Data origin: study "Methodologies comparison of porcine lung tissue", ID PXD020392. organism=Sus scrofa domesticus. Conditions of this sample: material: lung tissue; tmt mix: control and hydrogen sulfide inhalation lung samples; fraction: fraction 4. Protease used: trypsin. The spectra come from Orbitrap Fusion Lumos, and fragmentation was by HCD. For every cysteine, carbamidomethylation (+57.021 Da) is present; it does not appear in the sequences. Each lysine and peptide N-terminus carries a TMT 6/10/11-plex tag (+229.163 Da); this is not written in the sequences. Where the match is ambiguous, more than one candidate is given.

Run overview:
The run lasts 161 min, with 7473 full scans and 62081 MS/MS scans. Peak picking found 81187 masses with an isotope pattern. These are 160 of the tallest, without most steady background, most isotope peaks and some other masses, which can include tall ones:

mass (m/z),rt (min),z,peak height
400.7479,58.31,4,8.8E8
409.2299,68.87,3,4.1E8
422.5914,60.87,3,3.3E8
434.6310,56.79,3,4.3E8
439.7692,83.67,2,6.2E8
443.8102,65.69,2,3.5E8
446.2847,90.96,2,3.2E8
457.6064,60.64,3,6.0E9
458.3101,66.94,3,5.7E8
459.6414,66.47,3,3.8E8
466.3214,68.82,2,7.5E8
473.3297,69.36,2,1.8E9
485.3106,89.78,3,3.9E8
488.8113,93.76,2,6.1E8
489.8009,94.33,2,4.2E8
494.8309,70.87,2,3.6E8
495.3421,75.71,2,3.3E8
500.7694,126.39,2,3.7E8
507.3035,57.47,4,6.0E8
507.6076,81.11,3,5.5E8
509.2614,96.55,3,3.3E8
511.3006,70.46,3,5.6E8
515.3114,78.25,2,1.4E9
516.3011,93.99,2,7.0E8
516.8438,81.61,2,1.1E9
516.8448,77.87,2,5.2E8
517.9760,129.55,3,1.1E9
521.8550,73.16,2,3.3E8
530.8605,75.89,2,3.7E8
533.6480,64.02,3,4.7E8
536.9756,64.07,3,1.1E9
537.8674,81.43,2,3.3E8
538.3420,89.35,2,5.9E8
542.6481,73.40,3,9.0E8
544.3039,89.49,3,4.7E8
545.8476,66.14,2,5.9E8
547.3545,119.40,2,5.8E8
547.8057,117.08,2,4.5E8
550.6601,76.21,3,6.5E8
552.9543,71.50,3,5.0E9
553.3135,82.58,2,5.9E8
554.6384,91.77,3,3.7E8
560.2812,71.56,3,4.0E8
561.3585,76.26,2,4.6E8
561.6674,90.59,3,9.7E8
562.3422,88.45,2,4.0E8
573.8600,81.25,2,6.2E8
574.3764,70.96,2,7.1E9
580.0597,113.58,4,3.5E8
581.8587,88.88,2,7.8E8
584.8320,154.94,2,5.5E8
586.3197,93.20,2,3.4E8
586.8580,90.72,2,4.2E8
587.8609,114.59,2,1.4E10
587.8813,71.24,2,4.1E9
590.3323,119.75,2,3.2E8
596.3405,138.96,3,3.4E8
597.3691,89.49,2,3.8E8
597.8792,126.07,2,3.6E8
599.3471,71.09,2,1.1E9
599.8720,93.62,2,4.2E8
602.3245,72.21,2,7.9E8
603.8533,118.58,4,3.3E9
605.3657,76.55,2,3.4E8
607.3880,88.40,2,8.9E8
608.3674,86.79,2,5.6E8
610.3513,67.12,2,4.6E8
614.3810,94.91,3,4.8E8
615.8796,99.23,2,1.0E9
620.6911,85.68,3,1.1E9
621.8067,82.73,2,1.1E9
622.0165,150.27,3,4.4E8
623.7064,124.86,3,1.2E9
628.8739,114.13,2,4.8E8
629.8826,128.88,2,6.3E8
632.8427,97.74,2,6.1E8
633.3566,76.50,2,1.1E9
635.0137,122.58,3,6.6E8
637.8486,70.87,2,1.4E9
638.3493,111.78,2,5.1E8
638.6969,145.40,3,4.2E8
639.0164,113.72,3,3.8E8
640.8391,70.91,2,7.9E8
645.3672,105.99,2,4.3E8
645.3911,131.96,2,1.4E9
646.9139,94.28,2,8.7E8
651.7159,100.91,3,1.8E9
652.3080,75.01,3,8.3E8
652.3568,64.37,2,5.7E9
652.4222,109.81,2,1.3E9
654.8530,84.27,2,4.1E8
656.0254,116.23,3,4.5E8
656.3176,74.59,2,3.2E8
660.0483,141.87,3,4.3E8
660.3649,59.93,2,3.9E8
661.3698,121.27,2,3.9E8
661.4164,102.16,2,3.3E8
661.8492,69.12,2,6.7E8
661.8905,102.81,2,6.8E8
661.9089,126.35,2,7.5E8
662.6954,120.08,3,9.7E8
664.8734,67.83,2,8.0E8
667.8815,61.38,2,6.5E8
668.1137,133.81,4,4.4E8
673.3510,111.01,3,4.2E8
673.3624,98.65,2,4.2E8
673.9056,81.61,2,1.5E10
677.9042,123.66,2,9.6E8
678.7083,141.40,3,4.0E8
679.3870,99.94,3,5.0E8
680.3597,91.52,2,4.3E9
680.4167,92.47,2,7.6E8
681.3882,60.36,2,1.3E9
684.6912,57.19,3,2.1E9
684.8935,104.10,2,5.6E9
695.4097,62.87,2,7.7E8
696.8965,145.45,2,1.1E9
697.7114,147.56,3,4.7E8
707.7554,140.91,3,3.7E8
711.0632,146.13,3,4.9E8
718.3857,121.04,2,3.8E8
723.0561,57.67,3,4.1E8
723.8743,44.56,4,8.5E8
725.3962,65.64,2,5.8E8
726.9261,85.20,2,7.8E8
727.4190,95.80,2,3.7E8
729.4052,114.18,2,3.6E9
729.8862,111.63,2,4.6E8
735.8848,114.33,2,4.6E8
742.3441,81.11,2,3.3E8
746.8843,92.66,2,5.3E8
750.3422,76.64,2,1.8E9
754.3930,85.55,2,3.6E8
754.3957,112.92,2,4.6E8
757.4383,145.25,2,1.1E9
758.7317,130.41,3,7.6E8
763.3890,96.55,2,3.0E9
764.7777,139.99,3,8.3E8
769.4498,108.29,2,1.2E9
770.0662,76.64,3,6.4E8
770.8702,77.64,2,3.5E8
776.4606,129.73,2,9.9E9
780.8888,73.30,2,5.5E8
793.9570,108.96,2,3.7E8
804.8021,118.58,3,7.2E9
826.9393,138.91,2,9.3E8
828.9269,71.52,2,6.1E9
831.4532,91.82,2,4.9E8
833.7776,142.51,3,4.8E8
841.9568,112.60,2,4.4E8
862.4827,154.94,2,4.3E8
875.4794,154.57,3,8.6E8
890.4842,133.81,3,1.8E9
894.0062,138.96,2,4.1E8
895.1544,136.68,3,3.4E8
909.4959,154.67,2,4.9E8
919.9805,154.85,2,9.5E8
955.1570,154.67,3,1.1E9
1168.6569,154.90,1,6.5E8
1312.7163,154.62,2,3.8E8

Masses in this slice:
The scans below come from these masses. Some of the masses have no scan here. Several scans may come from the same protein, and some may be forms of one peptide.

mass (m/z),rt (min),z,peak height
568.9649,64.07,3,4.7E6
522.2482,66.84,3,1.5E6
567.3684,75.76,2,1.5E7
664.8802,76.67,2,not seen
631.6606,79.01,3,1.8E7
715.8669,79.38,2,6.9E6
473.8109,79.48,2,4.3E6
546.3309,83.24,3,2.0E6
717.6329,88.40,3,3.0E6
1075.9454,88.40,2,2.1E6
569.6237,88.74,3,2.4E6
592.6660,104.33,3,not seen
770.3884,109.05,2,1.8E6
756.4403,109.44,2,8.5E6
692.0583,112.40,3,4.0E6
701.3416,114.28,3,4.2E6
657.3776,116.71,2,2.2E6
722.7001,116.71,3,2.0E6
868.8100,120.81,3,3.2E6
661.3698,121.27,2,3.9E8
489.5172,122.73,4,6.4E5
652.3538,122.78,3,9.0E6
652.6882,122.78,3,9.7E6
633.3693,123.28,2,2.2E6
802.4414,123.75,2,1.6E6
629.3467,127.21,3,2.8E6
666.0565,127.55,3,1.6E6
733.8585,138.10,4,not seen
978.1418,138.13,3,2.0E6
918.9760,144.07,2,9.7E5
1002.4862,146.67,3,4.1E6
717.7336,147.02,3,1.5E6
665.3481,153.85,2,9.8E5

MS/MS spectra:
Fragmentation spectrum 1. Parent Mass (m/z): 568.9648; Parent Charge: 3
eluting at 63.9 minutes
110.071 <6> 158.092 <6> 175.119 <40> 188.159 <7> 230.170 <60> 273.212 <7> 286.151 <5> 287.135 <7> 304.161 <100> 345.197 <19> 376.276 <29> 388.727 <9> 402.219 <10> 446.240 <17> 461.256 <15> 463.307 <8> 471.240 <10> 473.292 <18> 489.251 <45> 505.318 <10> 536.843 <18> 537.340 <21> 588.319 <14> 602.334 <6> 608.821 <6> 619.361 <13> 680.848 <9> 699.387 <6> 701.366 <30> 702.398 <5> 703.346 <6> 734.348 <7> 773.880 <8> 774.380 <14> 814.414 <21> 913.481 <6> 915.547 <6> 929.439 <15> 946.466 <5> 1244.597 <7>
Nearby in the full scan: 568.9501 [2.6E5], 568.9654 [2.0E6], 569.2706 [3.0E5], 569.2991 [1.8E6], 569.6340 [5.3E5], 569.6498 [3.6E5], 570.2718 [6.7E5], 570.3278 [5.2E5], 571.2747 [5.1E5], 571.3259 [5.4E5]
Identified fragments: {"175.119": "y1", "304.161": "y2", "388.727": "y4^2", "446.240": "y5^2", "608.821": "y8^2", "680.848": "y10^2", "345.197": "b1", "402.219": "b2", "489.251": "b3", "699.387": "b5", "814.414": "b6", "929.439": "b7", "701.366": "b9^2", "158.092": "y1-NH3", "286.151": "y2-H2O", "287.135": "y2-NH3", "471.240": "b3-H2O", "461.256": "a3", "473.292": "internal DK", "588.319": "internal DDK", "602.334": "internal KDE", "703.346": "internal DDKD", "913.481": "internal PLDDKD", "230.170": "tag ion"}
Proposed sequence: DGSPLDDKDER
P(correct): 99%
From: Roundabout guidance receptor 1 (ROBO1, A0A8D1ILY8)

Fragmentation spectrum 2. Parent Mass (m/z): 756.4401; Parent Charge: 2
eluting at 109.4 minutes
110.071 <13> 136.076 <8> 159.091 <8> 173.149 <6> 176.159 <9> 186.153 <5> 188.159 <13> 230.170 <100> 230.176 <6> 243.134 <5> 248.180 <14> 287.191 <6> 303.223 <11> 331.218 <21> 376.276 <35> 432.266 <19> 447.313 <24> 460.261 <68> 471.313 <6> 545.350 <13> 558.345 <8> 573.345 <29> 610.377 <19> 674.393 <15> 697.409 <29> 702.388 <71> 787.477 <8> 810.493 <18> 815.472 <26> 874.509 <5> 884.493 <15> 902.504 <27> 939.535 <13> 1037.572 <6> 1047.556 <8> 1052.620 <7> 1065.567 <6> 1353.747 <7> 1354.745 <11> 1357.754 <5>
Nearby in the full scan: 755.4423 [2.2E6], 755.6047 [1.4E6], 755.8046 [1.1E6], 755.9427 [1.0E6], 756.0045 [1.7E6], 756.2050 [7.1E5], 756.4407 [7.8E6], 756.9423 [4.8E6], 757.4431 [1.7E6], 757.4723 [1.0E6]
Identified fragments: {"376.276": "y1", "447.313": "y2", "610.377": "y3", "697.409": "y4", "810.493": "y5", "939.535": "y6", "1052.620": "y7", "331.218": "b1", "460.261": "b2", "573.345": "b3", "702.388": "b4", "815.472": "b5", "902.504": "b6", "1065.567": "b7", "884.493": "b6-H2O", "1047.556": "b7-H2O", "303.223": "a1", "432.266": "a2", "545.350": "a3", "674.393": "a4", "787.477": "a5", "874.509": "a6", "1037.572": "a7", "243.134": "internal EI", "136.076": "Y immonium", "230.170": "tag ion"}
Proposed sequence: TEIELSYAK
P(correct): 99%
From: Formin binding protein 1 (FNBP1, A0A8D0XF51)

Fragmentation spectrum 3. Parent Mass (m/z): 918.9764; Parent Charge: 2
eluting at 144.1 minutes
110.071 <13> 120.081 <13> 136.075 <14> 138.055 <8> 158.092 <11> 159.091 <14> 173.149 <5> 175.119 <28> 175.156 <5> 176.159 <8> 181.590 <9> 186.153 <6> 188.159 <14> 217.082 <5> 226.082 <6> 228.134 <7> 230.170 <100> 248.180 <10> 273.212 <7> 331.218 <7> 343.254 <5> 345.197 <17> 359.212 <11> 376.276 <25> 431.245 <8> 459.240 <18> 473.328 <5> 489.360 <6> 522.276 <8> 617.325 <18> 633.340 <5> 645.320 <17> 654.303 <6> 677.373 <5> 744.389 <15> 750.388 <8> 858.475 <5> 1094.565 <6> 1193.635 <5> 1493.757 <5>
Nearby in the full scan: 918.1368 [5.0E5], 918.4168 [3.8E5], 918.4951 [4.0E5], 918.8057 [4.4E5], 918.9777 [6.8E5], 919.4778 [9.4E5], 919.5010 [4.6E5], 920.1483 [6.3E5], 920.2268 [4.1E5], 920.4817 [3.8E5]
Identified fragments: {"175.119": "y1", "677.373": "y5", "345.197": "b1", "459.240": "b2", "645.320": "b3", "744.389": "b4", "158.092": "y1-NH3", "431.245": "a2", "617.325": "a3", "120.081": "F immonium", "159.091": "W immonium", "230.170": "tag ion"}
Proposed sequence: DNWVLSSEINQFR
P(correct): 99%
From: Acyl-coenzyme A thioesterase 11 (ACOT11, A0A8D0PE22)

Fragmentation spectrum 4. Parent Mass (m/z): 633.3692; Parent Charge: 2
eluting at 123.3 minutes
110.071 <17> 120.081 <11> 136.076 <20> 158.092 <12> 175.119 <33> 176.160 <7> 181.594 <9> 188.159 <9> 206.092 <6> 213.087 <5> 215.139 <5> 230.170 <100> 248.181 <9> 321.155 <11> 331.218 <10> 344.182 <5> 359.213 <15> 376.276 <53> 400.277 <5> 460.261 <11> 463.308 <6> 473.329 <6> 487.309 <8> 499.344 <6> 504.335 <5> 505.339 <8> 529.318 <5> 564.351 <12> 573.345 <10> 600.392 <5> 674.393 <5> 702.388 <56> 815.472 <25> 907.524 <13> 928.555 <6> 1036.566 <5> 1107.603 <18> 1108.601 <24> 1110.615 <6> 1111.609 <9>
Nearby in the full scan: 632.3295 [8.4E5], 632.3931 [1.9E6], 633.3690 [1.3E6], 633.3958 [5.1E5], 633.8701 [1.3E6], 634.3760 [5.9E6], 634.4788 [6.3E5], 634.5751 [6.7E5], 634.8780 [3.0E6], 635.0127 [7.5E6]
Identified fragments: {"175.119": "y1", "564.351": "y4", "907.524": "y7", "359.213": "b1", "460.261": "b2", "573.345": "b3", "702.388": "b4", "815.472": "b5", "928.555": "b6", "158.092": "y1-NH3", "321.155": "y2-NH3", "331.218": "a1", "674.393": "a4", "344.182": "internal TLE", "136.076": "Y immonium", "230.170": "tag ion"}
Proposed sequence: ETLELLYR
P(correct): 99%
From: AP-4 complex subunit epsilon-1 (A0A4X1SYI4)

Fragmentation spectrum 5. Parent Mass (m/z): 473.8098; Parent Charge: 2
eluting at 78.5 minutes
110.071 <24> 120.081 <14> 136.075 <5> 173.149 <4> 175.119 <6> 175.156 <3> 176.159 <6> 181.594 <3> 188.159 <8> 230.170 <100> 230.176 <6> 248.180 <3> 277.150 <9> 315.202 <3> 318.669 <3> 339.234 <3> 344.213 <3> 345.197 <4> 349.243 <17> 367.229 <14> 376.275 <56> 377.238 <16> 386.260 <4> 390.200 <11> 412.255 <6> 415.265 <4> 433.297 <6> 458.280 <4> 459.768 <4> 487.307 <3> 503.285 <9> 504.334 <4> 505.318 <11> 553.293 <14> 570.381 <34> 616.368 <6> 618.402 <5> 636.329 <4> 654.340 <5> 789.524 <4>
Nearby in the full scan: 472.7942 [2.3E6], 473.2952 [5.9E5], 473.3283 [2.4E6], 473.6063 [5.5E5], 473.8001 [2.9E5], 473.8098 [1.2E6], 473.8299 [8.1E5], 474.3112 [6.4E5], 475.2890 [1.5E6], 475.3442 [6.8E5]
Identified fragments: none
Proposed sequence: no reliable match

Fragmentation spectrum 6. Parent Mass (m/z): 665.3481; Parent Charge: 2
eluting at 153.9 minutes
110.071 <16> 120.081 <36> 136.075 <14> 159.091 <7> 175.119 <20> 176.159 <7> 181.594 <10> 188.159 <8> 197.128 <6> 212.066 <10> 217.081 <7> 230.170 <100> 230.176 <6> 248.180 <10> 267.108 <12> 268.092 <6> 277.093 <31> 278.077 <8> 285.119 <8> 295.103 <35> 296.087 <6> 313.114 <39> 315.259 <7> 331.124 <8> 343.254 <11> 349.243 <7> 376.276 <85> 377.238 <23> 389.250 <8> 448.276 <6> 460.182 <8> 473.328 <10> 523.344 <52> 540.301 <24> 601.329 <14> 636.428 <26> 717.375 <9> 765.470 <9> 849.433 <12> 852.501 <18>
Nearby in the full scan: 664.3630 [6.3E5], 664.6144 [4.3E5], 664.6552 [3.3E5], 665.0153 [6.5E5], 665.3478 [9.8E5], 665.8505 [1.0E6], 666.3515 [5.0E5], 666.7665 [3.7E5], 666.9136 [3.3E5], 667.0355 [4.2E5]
Identified fragments: none
Proposed sequence: unassigned

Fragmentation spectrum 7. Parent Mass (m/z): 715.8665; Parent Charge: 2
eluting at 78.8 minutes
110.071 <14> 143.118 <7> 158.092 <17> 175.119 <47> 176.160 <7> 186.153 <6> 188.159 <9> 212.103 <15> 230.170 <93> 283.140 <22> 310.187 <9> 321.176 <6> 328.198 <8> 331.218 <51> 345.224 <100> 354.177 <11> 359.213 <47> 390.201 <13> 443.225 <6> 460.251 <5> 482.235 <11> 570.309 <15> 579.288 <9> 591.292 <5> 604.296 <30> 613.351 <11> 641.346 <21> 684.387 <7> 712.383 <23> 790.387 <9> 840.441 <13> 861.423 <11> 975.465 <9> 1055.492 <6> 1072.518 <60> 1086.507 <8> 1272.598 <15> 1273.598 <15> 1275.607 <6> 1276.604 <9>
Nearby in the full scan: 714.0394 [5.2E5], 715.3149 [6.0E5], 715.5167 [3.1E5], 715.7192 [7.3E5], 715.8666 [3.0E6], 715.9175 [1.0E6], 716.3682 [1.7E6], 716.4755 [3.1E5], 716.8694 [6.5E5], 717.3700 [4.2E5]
Identified fragments: {"175.119": "y1", "345.224": "y3", "460.251": "y4", "591.292": "y5", "790.387": "y7", "861.423": "y8", "975.465": "y9", "1072.518": "y10", "359.213": "b1", "570.309": "b3", "641.346": "b4", "712.383": "b5", "840.441": "b6", "1086.507": "b8", "158.092": "y1-NH3", "328.198": "y3-NH3", "443.225": "y4-NH3", "1055.492": "y10-NH3", "331.218": "a1", "613.351": "a4", "684.387": "a5", "212.103": "internal PN", "283.140": "internal PNA", "354.177": "internal PNAA", "482.235": "internal PNAAQ", "230.170": "tag ion"}
Proposed sequence: EPNAAQMDGLR
P(correct): 99%
From: Synaptopodin-2 (SYNPO2, A0A4X1V8J5)

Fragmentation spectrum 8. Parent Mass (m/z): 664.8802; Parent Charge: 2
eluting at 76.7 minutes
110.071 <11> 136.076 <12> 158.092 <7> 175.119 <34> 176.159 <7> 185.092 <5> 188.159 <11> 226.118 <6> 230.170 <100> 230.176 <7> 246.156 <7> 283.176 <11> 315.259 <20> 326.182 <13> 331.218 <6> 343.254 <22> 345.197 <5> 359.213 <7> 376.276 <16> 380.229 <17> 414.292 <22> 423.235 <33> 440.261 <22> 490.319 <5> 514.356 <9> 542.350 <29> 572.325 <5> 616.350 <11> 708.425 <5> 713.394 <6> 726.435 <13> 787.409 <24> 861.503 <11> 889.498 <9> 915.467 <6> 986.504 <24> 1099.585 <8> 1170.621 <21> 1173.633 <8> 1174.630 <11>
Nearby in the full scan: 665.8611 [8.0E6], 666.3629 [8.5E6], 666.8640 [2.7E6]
Identified fragments: {"175.119": "y1", "246.156": "y2", "440.261": "y4", "787.409": "y7", "915.467": "y8", "986.504": "y9", "343.254": "b1", "414.292": "b2", "542.350": "b3", "726.435": "b5", "889.498": "b6", "158.092": "y1-NH3", "326.182": "y3-NH3", "423.235": "y4-NH3", "708.425": "b5-H2O", "315.259": "a1", "514.356": "a3", "861.503": "a6", "185.092": "internal PS", "226.118": "internal QP", "136.076": "Y immonium", "230.170": "tag ion"}
Proposed sequence: IAQPSYPPAR
P(correct): 99%
From: Synaptopodin-2 (SYNPO2, A0A4X1V8J5)

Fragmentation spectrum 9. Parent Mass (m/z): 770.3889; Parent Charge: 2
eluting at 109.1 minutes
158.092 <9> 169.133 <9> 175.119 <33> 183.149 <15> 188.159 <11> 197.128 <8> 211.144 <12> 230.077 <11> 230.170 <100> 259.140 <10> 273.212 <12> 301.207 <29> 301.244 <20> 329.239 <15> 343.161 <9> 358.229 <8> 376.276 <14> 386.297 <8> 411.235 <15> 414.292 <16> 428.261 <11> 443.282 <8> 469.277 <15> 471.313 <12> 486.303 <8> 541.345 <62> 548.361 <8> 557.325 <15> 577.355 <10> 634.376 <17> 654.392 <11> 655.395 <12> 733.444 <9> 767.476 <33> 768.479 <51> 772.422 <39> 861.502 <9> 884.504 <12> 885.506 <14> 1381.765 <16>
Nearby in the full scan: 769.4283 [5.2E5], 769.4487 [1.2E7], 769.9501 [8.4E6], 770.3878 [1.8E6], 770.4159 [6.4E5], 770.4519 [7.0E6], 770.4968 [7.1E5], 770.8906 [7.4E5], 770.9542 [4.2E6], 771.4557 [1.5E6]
Identified fragments: {"175.119": "y1", "158.092": "y1-NH3", "230.170": "tag ion"}
Proposed sequence: MALAFSEQEER
P(correct): 60%
Alternatives: VSFASDM[Oxidation]DVPAR, probability 10%
From: SAM and SH3 domain containing 3 (SASH3, A0A0B8RSA6), if the peptide is right
Probable co-eluting peptide: VNNVDLPAPITR (2+, m/z 769.45): b2 443.282, y4 486.303, b3 557.325, y6 654.392, y7 767.476, b6 884.504

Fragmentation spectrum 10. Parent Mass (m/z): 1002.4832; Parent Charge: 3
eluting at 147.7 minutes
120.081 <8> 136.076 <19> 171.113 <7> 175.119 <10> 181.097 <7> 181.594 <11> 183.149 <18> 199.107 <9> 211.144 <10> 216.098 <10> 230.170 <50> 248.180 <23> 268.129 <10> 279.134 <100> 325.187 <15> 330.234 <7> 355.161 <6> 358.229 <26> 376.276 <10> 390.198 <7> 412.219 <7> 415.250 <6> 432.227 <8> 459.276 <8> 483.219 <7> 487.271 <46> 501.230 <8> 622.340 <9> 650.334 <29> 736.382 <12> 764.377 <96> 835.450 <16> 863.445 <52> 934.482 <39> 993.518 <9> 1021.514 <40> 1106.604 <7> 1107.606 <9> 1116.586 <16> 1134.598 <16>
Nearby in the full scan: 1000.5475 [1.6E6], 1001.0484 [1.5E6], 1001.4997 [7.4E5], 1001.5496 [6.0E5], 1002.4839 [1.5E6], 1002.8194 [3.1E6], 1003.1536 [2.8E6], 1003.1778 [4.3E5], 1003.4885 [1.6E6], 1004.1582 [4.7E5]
Identified fragments: {"279.134": "y2", "358.229": "b1", "487.271": "b2", "650.334": "b3", "764.377": "b4", "863.445": "b5", "934.482": "b6", "1021.514": "b7", "1134.598": "b8", "1116.586": "b8-H2O", "330.234": "a1", "459.276": "a2", "622.340": "a3", "736.382": "a4", "835.450": "a5", "993.518": "a7", "1106.604": "a8", "171.113": "internal VA", "181.097": "internal PT-H2O", "183.149": "internal LP-CO", "199.107": "internal PT", "211.144": "internal LP", "216.098": "internal SQ", "325.187": "internal PIN", "412.219": "internal PINS", "501.230": "internal PTSSQ", "136.076": "Y immonium", "230.170": "tag ion", "1107.606": "a8 M+1"}
Proposed sequence: QEYNVASLPINSM[Oxidation]PTSSQYGSQVPY
P(correct): 55%
Alternatives: QEYNVASLP[Oxidation]INSMPTSSQYGSQVPY, probability 20%; QEYNVASLPINSMP[Oxidation]TSSQYGSQVPY, probability 15%
From: Synaptopodin-2 (SYNPO2, A0A4X1V8J5)

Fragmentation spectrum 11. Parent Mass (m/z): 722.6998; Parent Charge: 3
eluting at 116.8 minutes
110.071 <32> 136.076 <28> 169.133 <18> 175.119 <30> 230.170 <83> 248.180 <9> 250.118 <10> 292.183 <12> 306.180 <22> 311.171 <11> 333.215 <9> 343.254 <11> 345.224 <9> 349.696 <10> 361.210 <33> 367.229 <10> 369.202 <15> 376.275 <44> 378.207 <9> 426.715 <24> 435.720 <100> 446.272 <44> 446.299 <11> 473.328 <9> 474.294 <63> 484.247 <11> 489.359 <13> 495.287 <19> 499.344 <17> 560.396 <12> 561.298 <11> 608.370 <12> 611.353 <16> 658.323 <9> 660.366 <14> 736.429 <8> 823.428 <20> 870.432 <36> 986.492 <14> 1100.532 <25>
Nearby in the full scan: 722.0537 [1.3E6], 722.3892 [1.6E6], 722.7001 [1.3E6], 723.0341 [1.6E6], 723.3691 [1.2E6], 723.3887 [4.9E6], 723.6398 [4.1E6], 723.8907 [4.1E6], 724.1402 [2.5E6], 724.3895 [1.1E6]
Identified fragments: {"175.119": "y1", "345.224": "y3", "446.272": "y4", "561.298": "y5", "660.366": "y6", "823.428": "y7", "986.492": "y8", "1100.532": "y9", "361.210": "b1", "474.294": "b2", "611.353": "b3", "306.180": "b3^2", "349.696": "b4^2", "378.207": "b5^2", "870.432": "b6", "435.720": "b6^2", "484.247": "b7^2", "369.202": "b5-H2O^2", "426.715": "b6-H2O^2", "333.215": "a1", "446.299": "a2", "311.171": "internal PVN", "110.071": "H immonium", "136.076": "Y immonium", "230.170": "tag ion"}
Proposed sequence: MIHSGDPVNYYVDTAVR
P(correct): 99%
From: Small ribosomal subunit protein uS3 (RPS3, Q0Z8U2)

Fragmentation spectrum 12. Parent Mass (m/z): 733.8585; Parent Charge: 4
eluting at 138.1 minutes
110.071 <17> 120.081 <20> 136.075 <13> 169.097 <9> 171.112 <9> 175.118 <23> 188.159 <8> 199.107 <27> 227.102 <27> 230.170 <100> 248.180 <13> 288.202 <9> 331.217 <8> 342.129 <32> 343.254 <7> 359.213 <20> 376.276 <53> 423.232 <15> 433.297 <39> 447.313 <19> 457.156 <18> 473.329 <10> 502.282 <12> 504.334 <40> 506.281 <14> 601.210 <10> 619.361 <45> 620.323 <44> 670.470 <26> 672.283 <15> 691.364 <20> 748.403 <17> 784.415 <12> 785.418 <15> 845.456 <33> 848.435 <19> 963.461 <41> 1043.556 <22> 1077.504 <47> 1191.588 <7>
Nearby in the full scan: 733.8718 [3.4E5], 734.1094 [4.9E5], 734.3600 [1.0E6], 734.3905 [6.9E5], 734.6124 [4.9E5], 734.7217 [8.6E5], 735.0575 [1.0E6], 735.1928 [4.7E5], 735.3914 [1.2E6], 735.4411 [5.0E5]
Identified fragments: {"376.276": "y1", "433.297": "y2", "504.334": "y3", "619.361": "y4", "748.403": "y5", "845.456": "y6", "423.232": "y6^2", "1043.556": "y8", "359.213": "b1", "506.281": "b2", "620.323": "b3", "848.435": "b5", "963.461": "b6", "1077.504": "b7", "331.217": "a1", "171.112": "internal PT-CO", "199.107": "internal PT", "227.102": "internal PE", "342.129": "internal PED", "457.156": "internal PEDD", "601.210": "internal PEDDSG", "120.081": "F immonium", "230.170": "tag ion"}
Proposed sequence: EFNLDDNIPEDDSGVPTPEDAGK
P(correct): 99%
From: SAM and SH3 domain containing 3 (SASH3, A0A0B8RSA6)

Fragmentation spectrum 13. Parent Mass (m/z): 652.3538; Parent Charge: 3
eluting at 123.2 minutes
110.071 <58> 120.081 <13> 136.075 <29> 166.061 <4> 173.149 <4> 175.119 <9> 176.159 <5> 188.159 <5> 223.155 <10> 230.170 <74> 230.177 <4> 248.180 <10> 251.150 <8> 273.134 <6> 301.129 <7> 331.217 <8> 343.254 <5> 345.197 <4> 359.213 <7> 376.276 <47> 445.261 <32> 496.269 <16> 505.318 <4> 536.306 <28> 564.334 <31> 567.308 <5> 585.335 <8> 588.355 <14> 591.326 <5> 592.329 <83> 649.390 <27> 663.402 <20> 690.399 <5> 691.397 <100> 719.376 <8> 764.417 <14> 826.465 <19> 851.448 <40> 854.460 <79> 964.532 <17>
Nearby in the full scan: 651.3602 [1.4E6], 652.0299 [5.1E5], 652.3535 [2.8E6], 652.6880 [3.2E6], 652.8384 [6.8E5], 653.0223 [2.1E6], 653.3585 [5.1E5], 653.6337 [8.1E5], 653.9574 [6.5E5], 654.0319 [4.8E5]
Identified fragments: {"376.276": "y1", "536.306": "y2", "649.390": "y3", "764.417": "y4", "851.448": "y5", "964.532": "y6", "331.217": "b1", "445.261": "b2", "592.329": "b3", "691.397": "b4", "854.460": "b5", "564.334": "a3", "663.402": "a4", "826.465": "a5", "223.155": "internal HL-CO", "251.150": "internal HL", "273.134": "internal YH-CO", "301.129": "internal YH", "110.071": "H immonium", "120.081": "F immonium", "136.075": "Y immonium", "230.170": "tag ion"}
Proposed sequence: TNFVYHLSDLCK
P(correct): 99%
From: Joining chain of multimeric IgA and IgM (JCHAIN, A0A8D0VP72)

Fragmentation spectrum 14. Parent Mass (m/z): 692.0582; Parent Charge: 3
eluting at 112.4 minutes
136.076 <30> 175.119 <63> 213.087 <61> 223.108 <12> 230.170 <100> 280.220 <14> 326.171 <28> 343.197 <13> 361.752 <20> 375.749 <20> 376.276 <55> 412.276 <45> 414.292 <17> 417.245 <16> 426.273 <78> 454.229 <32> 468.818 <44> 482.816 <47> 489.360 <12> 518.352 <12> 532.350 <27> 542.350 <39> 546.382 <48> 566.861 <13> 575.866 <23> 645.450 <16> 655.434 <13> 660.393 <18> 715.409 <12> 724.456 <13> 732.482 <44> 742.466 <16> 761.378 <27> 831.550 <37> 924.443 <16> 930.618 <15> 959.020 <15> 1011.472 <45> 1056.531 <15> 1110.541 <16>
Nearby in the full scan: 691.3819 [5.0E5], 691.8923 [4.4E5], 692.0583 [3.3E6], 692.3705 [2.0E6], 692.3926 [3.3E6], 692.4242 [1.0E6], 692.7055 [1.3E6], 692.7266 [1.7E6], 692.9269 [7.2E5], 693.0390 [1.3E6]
Identified fragments: {"175.119": "y1", "417.245": "y3", "761.378": "y7", "924.443": "y8", "1011.472": "y9", "1110.541": "y10", "375.749": "b2^2", "426.273": "b3^2", "482.816": "b4^2", "532.350": "b5^2", "575.866": "b6^2", "732.482": "b2-H2O", "566.861": "b6-H2O^2", "136.076": "Y immonium", "230.170": "tag ion"}
Proposed sequence: KYTLVSYGTGELER
P(correct): 99%
From: Synaptopodin-2 (SYNPO2, A0A4X1V8J5)

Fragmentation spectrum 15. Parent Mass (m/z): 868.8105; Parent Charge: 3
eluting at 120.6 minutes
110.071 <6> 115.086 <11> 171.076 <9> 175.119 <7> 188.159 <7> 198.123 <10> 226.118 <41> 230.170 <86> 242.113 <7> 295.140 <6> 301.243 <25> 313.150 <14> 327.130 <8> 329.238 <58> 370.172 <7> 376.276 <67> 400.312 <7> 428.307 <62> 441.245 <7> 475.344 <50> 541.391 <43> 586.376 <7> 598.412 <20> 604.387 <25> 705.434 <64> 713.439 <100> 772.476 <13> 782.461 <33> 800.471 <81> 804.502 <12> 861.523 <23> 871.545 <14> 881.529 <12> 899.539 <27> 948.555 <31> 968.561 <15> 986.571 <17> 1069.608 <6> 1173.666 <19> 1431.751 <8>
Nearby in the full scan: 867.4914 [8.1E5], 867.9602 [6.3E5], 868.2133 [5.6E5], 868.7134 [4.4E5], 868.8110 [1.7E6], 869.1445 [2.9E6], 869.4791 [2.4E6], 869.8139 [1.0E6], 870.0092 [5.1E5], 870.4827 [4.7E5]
Identified fragments: {"376.276": "y1", "475.344": "y2", "604.387": "y3", "705.434": "y4", "804.502": "y5", "861.523": "y6", "948.555": "y7", "1173.666": "y9", "329.238": "b1", "428.307": "b2", "541.391": "b3", "598.412": "b4", "713.439": "b5", "800.471": "b6", "899.539": "b7", "986.571": "b8", "1431.751": "b13", "586.376": "y3-H2O", "782.461": "b6-H2O", "881.529": "b7-H2O", "968.561": "b8-H2O", "1069.608": "b9-H2O", "301.243": "a1", "400.312": "a2", "772.476": "a6", "871.545": "a7", "198.123": "internal PQ-CO", "226.118": "internal PQ", "295.140": "internal PQS-H2O", "313.150": "internal PQS", "370.172": "internal PQSG", "230.170": "tag ion"}
Proposed sequence: VVLGDSVSTGTADPQSGVTEVK
P(correct): 99%
From: Guided entry of tail-anchored proteins factor (CAMLG, A0A8D1P4F4)

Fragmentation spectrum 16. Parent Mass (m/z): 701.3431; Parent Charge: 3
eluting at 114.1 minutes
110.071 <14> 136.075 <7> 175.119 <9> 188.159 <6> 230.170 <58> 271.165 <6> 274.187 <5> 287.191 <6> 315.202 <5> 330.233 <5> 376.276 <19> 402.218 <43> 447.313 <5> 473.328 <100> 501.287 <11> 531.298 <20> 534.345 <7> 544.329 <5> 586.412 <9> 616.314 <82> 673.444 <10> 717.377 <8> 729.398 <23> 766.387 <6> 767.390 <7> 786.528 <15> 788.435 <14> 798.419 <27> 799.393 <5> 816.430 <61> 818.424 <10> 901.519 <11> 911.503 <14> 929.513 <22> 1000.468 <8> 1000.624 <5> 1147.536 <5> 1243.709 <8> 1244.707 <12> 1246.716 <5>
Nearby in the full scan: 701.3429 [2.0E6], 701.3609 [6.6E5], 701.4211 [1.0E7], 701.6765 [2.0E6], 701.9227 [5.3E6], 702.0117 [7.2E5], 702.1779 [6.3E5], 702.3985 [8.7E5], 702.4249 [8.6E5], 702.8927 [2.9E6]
Identified fragments: {"175.119": "y1", "274.187": "y2", "799.393": "y7", "1000.468": "y10", "1147.536": "y11", "531.298": "b3", "717.377": "b4", "818.424": "b5", "110.071": "H immonium", "230.170": "tag ion"}
Proposed sequence: SVDWTHFGGSPPSDEVR
P(correct): 90%
From: Tuberous sclerosis 1 (TSC1, A0A0B8RT18)

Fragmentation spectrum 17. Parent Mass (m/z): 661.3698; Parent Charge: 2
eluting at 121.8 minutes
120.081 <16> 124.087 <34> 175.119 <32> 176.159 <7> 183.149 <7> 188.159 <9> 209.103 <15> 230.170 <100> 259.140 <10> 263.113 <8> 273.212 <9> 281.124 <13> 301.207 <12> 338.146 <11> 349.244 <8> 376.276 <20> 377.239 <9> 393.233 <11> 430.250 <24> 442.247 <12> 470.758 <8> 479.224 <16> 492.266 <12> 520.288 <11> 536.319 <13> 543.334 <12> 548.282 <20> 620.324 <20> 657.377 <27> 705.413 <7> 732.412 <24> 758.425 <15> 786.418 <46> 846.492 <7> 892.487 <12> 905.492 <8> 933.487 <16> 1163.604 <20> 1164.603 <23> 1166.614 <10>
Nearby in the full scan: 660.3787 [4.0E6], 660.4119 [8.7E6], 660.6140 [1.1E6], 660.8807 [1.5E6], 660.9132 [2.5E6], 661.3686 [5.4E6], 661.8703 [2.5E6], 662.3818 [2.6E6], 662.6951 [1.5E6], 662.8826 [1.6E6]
Identified fragments: {"175.119": "y1", "536.319": "y4", "892.487": "y7", "301.207": "b1", "430.250": "b2", "543.334": "b3", "657.377": "b4", "786.418": "b5", "933.487": "b6", "259.140": "y2-NH3", "273.212": "a1", "758.425": "a5", "905.492": "a6", "120.081": "F immonium", "230.170": "tag ion"}
Proposed sequence: AELNEFLTR
P(correct): 99%
From: Small ribosomal subunit protein uS3 (RPS3, Q0Z8U2)

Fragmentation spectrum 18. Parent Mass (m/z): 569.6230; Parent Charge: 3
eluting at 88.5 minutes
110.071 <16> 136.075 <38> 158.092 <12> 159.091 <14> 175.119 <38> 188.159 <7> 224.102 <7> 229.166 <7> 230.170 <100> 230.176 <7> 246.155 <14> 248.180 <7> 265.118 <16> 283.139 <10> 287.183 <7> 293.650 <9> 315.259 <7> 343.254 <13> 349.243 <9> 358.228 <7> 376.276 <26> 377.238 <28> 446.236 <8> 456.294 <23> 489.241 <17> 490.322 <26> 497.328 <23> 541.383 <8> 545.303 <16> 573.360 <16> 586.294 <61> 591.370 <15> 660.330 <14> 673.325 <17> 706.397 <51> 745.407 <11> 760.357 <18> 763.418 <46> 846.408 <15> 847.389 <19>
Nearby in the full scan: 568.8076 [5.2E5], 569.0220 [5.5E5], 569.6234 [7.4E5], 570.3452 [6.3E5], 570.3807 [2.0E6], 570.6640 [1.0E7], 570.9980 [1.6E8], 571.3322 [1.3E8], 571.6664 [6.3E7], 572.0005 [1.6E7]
Identified fragments: none
Proposed sequence: none found

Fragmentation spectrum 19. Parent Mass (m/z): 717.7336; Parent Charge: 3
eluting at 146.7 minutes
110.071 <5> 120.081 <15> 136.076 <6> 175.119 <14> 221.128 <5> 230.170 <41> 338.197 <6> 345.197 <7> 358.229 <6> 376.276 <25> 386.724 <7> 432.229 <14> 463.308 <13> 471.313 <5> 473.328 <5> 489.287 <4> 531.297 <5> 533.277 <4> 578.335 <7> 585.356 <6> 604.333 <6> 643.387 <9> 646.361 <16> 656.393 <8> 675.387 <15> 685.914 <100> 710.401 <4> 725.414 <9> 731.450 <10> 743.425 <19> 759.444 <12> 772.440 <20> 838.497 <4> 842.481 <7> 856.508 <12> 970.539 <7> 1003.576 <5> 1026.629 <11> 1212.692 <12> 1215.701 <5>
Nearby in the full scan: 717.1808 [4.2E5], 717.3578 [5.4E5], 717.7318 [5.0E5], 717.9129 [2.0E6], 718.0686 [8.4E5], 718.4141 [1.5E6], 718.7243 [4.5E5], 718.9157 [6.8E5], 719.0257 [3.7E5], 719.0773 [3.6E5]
Identified fragments: {"376.276": "y1", "463.308": "y2", "578.335": "y3", "675.387": "y4", "338.197": "y4^2", "772.440": "y5", "386.724": "y5^2", "358.229": "b1", "471.313": "b2", "585.356": "b3", "656.393": "b4", "743.425": "b5", "856.508": "b6", "1003.576": "b7", "725.414": "b5-H2O", "838.497": "b6-H2O", "120.081": "F immonium", "230.170": "tag ion"}
Proposed sequence: QLNASLFTFQPPDSK
P(correct): 99%
From: Synaptopodin-2 (SYNPO2, A0A4X1V8J5)

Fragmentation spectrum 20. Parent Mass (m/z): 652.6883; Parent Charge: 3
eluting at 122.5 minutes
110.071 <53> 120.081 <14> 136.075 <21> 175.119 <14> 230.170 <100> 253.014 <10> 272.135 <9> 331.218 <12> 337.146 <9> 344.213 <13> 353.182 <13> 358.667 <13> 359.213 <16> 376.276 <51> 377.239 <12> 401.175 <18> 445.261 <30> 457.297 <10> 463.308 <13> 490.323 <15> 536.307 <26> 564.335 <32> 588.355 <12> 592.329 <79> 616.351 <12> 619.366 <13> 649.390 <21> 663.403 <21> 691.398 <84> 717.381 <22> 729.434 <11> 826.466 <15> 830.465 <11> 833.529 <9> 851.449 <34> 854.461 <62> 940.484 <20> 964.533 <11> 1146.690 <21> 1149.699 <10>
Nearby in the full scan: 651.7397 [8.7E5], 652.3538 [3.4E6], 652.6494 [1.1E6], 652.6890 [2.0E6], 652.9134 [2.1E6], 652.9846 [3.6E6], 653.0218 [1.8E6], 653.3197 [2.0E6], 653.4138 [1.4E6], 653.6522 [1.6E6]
Identified fragments: {"376.276": "y1", "536.307": "y2", "649.390": "y3", "851.449": "y5", "964.533": "y6", "331.218": "b1", "445.261": "b2", "592.329": "b3", "691.398": "b4", "854.461": "b5", "564.335": "a3", "663.403": "a4", "826.466": "a5", "110.071": "H immonium", "120.081": "F immonium", "136.075": "Y immonium", "230.170": "tag ion"}
Proposed sequence: TNFVYHLSDLCK as its M+1 isotope
P(correct): 99%
From: Joining chain of multimeric IgA and IgM (JCHAIN, A0A8D0VP72)

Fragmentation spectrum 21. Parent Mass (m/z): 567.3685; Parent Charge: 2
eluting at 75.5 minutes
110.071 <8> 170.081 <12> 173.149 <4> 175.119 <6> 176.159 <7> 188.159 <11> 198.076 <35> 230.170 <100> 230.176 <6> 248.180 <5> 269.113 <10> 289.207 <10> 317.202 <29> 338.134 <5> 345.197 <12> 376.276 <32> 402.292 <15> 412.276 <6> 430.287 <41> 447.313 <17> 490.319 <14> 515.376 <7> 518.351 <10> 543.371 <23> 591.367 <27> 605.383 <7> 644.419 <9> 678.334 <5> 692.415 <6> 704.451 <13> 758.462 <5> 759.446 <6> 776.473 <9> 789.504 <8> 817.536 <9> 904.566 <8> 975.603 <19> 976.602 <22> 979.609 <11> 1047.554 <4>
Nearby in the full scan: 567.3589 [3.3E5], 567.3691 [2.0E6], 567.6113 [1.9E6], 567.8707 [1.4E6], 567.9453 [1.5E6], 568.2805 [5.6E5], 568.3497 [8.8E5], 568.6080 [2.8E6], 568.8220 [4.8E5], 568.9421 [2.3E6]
Identified fragments: none
Proposed sequence: unassigned

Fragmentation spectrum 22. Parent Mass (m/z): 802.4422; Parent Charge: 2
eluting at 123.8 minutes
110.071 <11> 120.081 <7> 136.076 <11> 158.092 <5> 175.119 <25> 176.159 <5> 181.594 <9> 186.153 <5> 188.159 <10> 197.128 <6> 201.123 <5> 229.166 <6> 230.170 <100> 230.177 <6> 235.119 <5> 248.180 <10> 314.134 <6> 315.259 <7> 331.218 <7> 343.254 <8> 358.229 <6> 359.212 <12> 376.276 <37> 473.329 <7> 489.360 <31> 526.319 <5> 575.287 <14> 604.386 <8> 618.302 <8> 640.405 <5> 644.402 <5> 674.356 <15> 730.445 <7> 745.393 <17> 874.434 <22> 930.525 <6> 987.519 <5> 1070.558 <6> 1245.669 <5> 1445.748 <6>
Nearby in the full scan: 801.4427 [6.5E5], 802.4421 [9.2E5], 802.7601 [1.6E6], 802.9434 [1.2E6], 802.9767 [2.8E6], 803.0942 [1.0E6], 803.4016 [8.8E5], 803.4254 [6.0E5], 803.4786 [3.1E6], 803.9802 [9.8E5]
Identified fragments: {"175.119": "y1", "730.445": "y6", "930.525": "y8", "1245.669": "y11", "359.212": "b1", "575.287": "b3", "674.356": "b4", "745.393": "b5", "874.434": "b6", "987.519": "b7", "158.092": "y1-NH3", "1070.558": "b8-H2O", "331.218": "a1", "230.170": "tag ion"}
Proposed sequence: ESEVAELTVLER
P(correct): 99%
From: Roundabout guidance receptor 1 (ROBO1, A0A8D1ILY8)

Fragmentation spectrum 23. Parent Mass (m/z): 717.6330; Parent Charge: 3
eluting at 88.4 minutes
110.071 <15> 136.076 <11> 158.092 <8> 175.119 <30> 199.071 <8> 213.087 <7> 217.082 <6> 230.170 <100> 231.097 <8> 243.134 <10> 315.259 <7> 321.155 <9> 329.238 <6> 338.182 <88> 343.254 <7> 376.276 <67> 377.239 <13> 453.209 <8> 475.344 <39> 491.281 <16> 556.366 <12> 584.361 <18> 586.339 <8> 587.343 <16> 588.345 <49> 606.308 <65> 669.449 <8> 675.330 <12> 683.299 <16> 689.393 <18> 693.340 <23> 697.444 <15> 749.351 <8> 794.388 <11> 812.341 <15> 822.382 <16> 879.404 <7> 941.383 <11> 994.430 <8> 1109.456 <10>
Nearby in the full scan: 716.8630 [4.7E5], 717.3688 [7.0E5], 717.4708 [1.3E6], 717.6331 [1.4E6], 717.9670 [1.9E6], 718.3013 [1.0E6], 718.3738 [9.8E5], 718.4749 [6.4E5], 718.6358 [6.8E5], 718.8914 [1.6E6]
Identified fragments: {"175.119": "y1", "338.182": "y2", "453.209": "y3", "683.299": "y5", "812.341": "y6", "941.383": "y7", "377.239": "b1", "491.281": "b2", "606.308": "b3", "693.340": "b4", "822.382": "b5", "879.404": "b6", "994.430": "b7", "1109.456": "b8", "158.092": "y1-NH3", "321.155": "y2-NH3", "675.330": "b4-H2O", "794.388": "a5", "199.071": "internal SE-H2O", "213.087": "internal TE-H2O", "217.082": "internal SE", "231.097": "internal TE", "136.076": "Y immonium", "230.170": "tag ion"}
Proposed sequence: FNDSEGDDTEETEDYR
P(correct): 99%
From: BCL2-associated transcription factor 1 (BCLAF1, A0A0B8RW20)

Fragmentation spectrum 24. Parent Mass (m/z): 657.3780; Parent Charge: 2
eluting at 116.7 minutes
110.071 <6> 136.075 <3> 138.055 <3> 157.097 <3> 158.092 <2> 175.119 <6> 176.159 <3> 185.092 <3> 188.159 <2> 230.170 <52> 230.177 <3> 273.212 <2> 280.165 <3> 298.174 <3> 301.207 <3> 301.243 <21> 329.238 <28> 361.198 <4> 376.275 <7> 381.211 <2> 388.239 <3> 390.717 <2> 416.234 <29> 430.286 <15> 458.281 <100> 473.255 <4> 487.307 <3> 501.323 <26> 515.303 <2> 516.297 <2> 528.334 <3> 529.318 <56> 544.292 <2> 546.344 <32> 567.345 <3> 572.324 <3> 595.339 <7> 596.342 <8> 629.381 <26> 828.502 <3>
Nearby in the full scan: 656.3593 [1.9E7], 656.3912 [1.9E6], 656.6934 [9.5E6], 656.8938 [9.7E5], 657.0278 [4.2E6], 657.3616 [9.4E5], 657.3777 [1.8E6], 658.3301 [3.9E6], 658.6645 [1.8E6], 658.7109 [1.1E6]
Identified fragments: none
Proposed sequence: not identified

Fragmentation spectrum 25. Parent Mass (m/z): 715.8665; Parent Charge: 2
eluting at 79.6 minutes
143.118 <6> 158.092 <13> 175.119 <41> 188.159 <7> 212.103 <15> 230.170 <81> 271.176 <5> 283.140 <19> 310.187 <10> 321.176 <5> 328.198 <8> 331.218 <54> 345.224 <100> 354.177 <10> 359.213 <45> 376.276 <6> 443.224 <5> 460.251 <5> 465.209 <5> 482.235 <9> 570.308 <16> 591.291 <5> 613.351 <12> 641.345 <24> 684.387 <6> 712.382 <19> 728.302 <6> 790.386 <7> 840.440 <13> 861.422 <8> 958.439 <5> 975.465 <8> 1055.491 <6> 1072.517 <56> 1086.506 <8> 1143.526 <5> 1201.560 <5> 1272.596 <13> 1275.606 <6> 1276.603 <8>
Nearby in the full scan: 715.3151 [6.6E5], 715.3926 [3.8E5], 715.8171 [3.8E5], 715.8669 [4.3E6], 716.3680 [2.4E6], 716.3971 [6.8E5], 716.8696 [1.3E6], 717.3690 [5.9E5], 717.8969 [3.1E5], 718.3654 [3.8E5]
The same precursor as scan 7. The peaks in common include scan 7's y1, y3, y4, y5, y7, y8, y9 and y10.
Identified fragments: {"175.119": "y1", "345.224": "y3", "460.251": "y4", "591.291": "y5", "790.386": "y7", "861.422": "y8", "975.465": "y9", "1072.517": "y10", "359.213": "b1", "570.308": "b3", "641.345": "b4", "712.382": "b5", "840.440": "b6", "1086.506": "b8", "1143.526": "b9", "158.092": "y1-NH3", "271.176": "y2-NH3", "328.198": "y3-NH3", "443.224": "y4-NH3", "958.439": "y9-NH3", "1055.491": "y10-NH3", "331.218": "a1", "613.351": "a4", "684.387": "a5", "212.103": "internal PN", "283.140": "internal PNA", "354.177": "internal PNAA", "482.235": "internal PNAAQ", "230.170": "tag ion"}
Proposed sequence: EPNAAQMDGLR
P(correct): 99%
From: Synaptopodin-2 (SYNPO2, A0A4X1V8J5)

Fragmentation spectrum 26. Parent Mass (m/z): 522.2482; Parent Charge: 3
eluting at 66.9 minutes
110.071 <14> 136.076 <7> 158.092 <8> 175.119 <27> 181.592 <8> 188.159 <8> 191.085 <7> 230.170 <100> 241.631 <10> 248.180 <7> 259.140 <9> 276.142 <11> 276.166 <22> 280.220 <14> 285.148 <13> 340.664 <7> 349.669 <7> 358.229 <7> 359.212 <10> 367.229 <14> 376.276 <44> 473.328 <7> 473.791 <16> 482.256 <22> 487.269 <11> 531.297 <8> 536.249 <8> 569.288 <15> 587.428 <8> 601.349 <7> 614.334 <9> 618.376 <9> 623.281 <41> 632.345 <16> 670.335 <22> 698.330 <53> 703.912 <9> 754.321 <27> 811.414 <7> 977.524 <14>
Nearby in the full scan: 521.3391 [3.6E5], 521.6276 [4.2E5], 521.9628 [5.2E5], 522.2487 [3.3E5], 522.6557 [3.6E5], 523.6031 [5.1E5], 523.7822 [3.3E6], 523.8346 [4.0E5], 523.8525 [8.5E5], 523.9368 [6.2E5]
Identified fragments: {"175.119": "y1", "276.166": "y2", "536.249": "y4", "623.281": "y5", "754.321": "y6", "367.229": "b1", "482.256": "b2", "241.631": "b2^2", "569.288": "b3", "285.148": "b3^2", "698.330": "b4", "349.669": "b4^2", "811.414": "b5", "158.092": "y1-NH3", "259.140": "y2-NH3", "276.142": "b3-H2O^2", "340.664": "b4-H2O^2", "670.335": "a4", "110.071": "H immonium", "230.170": "tag ion"}
Proposed sequence: HDSEIMSMETR
P(correct): 99%
From: Synaptopodin-2 (SYNPO2, A0A4X1V8J5)

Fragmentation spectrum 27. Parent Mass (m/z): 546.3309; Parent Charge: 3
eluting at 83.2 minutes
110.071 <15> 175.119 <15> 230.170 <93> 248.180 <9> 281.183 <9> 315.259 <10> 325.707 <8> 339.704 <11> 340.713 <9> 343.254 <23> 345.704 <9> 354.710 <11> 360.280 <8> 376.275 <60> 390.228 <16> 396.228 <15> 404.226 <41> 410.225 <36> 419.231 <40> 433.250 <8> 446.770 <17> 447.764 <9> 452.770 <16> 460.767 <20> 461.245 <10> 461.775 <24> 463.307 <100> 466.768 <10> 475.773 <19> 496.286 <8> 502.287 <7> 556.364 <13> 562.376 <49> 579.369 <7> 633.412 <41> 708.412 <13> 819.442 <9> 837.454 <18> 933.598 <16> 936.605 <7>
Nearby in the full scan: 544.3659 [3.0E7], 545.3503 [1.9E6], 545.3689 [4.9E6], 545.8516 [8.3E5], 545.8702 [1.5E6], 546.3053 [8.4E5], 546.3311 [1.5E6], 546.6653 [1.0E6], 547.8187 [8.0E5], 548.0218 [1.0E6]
Identified fragments: {"376.275": "y1", "343.254": "b1", "315.259": "a1", "230.170": "tag ion"}
Proposed sequence: LTFSEAIRNK
P(correct): 40%
From: Glutamate receptor (A0A480ECV5), if the peptide is right

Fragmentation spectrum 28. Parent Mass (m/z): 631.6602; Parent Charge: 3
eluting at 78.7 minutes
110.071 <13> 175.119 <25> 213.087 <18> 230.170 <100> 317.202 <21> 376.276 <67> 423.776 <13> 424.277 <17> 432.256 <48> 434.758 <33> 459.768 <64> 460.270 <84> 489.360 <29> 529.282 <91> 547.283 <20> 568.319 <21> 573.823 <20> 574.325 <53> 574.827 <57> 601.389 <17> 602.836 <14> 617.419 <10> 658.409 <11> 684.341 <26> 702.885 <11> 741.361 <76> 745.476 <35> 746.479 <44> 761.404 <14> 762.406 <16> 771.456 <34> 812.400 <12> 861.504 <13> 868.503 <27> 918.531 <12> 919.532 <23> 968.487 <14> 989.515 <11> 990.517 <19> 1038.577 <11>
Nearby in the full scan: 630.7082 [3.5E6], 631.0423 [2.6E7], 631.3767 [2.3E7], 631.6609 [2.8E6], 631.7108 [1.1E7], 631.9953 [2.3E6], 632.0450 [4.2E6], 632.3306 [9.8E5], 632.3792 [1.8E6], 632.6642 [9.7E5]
Identified fragments: {"175.119": "y1", "432.256": "y4", "547.283": "y5", "684.341": "y6", "812.400": "y7", "317.202": "b1", "529.282": "b3", "741.361": "b5", "968.487": "b7", "110.071": "H immonium", "230.170": "tag ion"}
Proposed sequence: SPDPDLNLQHDGTVR
P(correct): 99%
From: Synaptopodin-2 (SYNPO2, A0A4X1V8J5)

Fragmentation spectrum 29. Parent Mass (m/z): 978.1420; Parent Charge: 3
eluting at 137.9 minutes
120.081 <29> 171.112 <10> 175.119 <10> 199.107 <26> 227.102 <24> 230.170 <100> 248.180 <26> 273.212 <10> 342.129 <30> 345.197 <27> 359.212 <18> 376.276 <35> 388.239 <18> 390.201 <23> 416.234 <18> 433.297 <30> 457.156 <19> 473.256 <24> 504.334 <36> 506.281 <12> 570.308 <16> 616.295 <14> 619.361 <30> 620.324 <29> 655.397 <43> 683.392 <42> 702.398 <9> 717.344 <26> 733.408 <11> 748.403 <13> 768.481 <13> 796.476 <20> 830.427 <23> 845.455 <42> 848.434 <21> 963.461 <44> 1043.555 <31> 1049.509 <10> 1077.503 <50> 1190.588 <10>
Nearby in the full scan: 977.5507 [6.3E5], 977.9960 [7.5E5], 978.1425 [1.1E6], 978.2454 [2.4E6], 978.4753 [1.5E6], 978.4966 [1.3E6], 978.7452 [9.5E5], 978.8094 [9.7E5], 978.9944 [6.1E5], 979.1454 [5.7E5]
The same neutral mass as scan 12, at another charge and at about the same time. Shared peaks include that scan's b7, y1, y2, y3, y4, y5, y6 and y8.
Identified fragments: {"376.276": "y1", "433.297": "y2", "504.334": "y3", "619.361": "y4", "748.403": "y5", "845.455": "y6", "1043.555": "y8", "359.212": "b1", "506.281": "b2", "620.324": "b3", "733.408": "b4", "848.434": "b5", "963.461": "b6", "1077.503": "b7", "1190.588": "b8", "830.427": "b5-H2O", "1049.509": "a7", "171.112": "internal PT-CO", "199.107": "internal PT", "227.102": "internal PE", "342.129": "internal PED", "457.156": "internal PEDD", "120.081": "F immonium", "230.170": "tag ion"}
Proposed sequence: EFNLDDNIPEDDSGVPTPEDAGK
P(correct): 99%
From: SAM and SH3 domain containing 3 (SASH3, A0A0B8RSA6)

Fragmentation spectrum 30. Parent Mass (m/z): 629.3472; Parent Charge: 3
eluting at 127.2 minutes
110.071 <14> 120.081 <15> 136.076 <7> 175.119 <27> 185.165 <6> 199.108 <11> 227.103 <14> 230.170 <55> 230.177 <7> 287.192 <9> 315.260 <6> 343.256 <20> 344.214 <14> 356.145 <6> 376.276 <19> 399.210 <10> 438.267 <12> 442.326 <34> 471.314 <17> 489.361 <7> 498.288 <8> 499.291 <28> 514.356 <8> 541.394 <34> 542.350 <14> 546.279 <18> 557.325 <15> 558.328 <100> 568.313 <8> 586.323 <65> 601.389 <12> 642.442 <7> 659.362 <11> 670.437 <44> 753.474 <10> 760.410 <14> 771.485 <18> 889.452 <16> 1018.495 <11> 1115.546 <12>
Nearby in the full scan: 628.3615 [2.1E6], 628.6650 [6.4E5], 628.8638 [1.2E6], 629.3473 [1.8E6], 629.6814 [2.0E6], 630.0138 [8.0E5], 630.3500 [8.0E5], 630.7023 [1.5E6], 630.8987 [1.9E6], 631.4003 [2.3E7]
Identified fragments: {"175.119": "y1", "399.210": "y3", "546.279": "y4", "659.362": "y5", "760.410": "y6", "889.452": "y7", "1018.495": "y8", "1115.546": "y9", "343.256": "b1", "442.326": "b2", "541.394": "b3", "670.437": "b4", "771.485": "b5", "753.474": "b5-H2O", "315.260": "a1", "642.442": "a4", "199.108": "internal TP", "227.103": "internal PE", "356.145": "internal PEE", "110.071": "H immonium", "120.081": "F immonium", "230.170": "tag ion"}
Proposed sequence: LVVETPEETLFSHR
P(correct): 99%
From: Hyaluronan and proteoglycan link protein 3 (HAPLN3, A0A4X1U6R5)

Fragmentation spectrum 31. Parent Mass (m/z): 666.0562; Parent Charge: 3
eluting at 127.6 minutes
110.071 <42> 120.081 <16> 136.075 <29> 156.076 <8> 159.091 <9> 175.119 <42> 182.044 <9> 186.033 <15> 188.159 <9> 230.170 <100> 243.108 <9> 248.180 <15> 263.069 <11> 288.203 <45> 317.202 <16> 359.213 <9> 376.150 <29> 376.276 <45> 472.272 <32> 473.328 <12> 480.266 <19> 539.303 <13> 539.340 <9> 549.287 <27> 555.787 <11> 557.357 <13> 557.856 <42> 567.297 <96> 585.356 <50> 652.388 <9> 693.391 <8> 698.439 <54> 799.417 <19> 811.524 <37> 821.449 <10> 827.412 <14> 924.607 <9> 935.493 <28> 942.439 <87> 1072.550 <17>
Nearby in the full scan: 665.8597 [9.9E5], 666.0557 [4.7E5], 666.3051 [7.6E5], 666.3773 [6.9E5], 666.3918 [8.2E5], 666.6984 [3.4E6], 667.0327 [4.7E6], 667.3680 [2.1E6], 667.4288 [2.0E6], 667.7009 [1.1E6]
Identified fragments: {"175.119": "y1", "693.391": "y5", "821.449": "y6", "935.493": "y7", "1072.550": "y8", "472.272": "b2", "585.356": "b3", "698.439": "b4", "811.524": "b5", "924.607": "b6", "652.388": "b9^2", "557.357": "a3", "110.071": "H immonium", "136.075": "Y immonium", "230.170": "tag ion"}
Proposed sequence: NQLLLLHNQLLYER
P(correct): 99%
From: Tuberous sclerosis 1 (TSC1, A0A0B8RT18)

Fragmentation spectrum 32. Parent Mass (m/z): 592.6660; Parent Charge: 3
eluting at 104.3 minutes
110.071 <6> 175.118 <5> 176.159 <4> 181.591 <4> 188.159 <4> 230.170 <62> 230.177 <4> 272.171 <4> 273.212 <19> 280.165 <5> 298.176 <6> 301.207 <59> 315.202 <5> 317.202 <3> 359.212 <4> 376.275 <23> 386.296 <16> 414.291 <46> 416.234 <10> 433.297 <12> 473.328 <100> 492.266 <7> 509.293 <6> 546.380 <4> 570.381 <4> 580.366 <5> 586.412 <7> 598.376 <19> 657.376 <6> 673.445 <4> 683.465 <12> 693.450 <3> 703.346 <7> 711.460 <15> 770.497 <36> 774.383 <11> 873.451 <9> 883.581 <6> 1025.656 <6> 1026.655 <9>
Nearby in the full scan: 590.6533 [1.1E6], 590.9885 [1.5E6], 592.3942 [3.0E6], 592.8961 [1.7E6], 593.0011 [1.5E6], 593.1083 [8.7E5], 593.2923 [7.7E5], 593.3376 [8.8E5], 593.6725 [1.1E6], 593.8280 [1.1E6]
Identified fragments: {"376.275": "y1", "433.297": "y2", "546.380": "y3", "359.212": "b1", "703.346": "b4", "774.383": "b5", "873.451": "b6", "230.170": "tag ion"}
Proposed sequence: EENTAVVEEIGK
P(correct): 90%
From: MAP3K12 binding inhibitory protein 1 (MBIP, A0A8D1LNU7)
Probable co-eluting peptide: ALPSIPK (2+, m/z 592.39): b2 414.291, y2 473.328, y3 586.412, b4 598.376, y4 673.445, b5 711.460, y5 770.497, y6 883.581

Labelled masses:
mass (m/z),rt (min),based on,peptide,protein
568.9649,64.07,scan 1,DGSPLDDKDER,ROBO1
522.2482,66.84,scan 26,HDSEIMSMETR,SYNPO2
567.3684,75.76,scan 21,not assigned,-
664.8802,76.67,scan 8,IAQPSYPPAR,SYNPO2
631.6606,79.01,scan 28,SPDPDLNLQHDGTVR,SYNPO2
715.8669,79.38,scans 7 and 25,EPNAAQMDGLR,SYNPO2
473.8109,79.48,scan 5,not assigned,-
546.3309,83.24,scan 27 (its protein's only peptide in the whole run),LTFSEAIRNK (only a guess),"Glutamate receptor (A0A480ECV5), if the peptide is right (rests on one peptide)"
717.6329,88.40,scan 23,FNDSEGDDTEETEDYR,BCLAF1
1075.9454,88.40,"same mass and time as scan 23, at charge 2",FNDSEGDDTEETEDYR,BCLAF1
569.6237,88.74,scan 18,not assigned,-
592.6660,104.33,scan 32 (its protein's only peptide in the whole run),EENTAVVEEIGK,MBIP (rests on one peptide)
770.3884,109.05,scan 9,MALAFSEQEER (uncertain),"SASH3, if the peptide is right"
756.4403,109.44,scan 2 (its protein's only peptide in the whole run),TEIELSYAK,FNBP1 (rests on one peptide)
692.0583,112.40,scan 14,KYTLVSYGTGELER,SYNPO2
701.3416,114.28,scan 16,SVDWTHFGGSPPSDEVR,TSC1
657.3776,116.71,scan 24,not assigned,-
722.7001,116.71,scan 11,MIHSGDPVNYYVDTAVR,RPS3
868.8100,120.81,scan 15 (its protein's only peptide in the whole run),VVLGDSVSTGTADPQSGVTEVK,CAMLG (rests on one peptide)
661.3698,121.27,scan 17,AELNEFLTR,RPS3
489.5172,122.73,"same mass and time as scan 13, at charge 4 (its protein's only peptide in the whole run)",TNFVYHLSDLCK,JCHAIN (rests on one peptide)
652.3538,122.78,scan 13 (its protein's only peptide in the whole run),TNFVYHLSDLCK,JCHAIN (rests on one peptide)
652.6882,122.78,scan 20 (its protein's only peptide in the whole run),TNFVYHLSDLCK as its M+1 isotope,JCHAIN (rests on one peptide)
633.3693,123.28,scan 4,ETLELLYR,AP-4 complex subunit epsilon-1 (A0A4X1SYI4)
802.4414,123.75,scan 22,ESEVAELTVLER,ROBO1
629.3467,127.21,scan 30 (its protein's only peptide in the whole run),LVVETPEETLFSHR,HAPLN3 (rests on one peptide)
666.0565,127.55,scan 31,NQLLLLHNQLLYER,TSC1
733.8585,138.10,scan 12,EFNLDDNIPEDDSGVPTPEDAGK,SASH3
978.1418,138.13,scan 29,EFNLDDNIPEDDSGVPTPEDAGK,SASH3
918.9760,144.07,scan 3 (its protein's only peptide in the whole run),DNWVLSSEINQFR,ACOT11 (rests on one peptide)
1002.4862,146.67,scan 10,QEYNVASLPINSM[Oxidation]PTSSQYGSQVPY (site uncertain),SYNPO2
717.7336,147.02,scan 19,QLNASLFTFQPPDSK,SYNPO2
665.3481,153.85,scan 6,not assigned,-

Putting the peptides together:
- Scans 1 and 22: 2 peptides of Roundabout guidance receptor 1 (ROBO1, A0A8D1ILY8). These scans cover residues 240-250 and 283-294 of its 1684 residues.
- Scans 7, 8, 10, 14, 19, 25, 26 and 28: 7 peptides of Synaptopodin-2 (SYNPO2, A0A4X1V8J5). These scans cover residues 222-236, 402-415, 518-528, 805-814, 968-982, 1195-1219 and 1228-1238 of its 1261 residues.
- Scans 11 and 17: 2 peptides of Small ribosomal subunit protein uS3 (RPS3, Q0Z8U2). These scans cover residues 19-27 and 157-173 of its 243 residues.
- Scans 16 and 31: 2 peptides of Tuberous sclerosis 1 (TSC1, A0A0B8RT18). These scans cover residues 672-688 and 692-705 of its 1167 residues.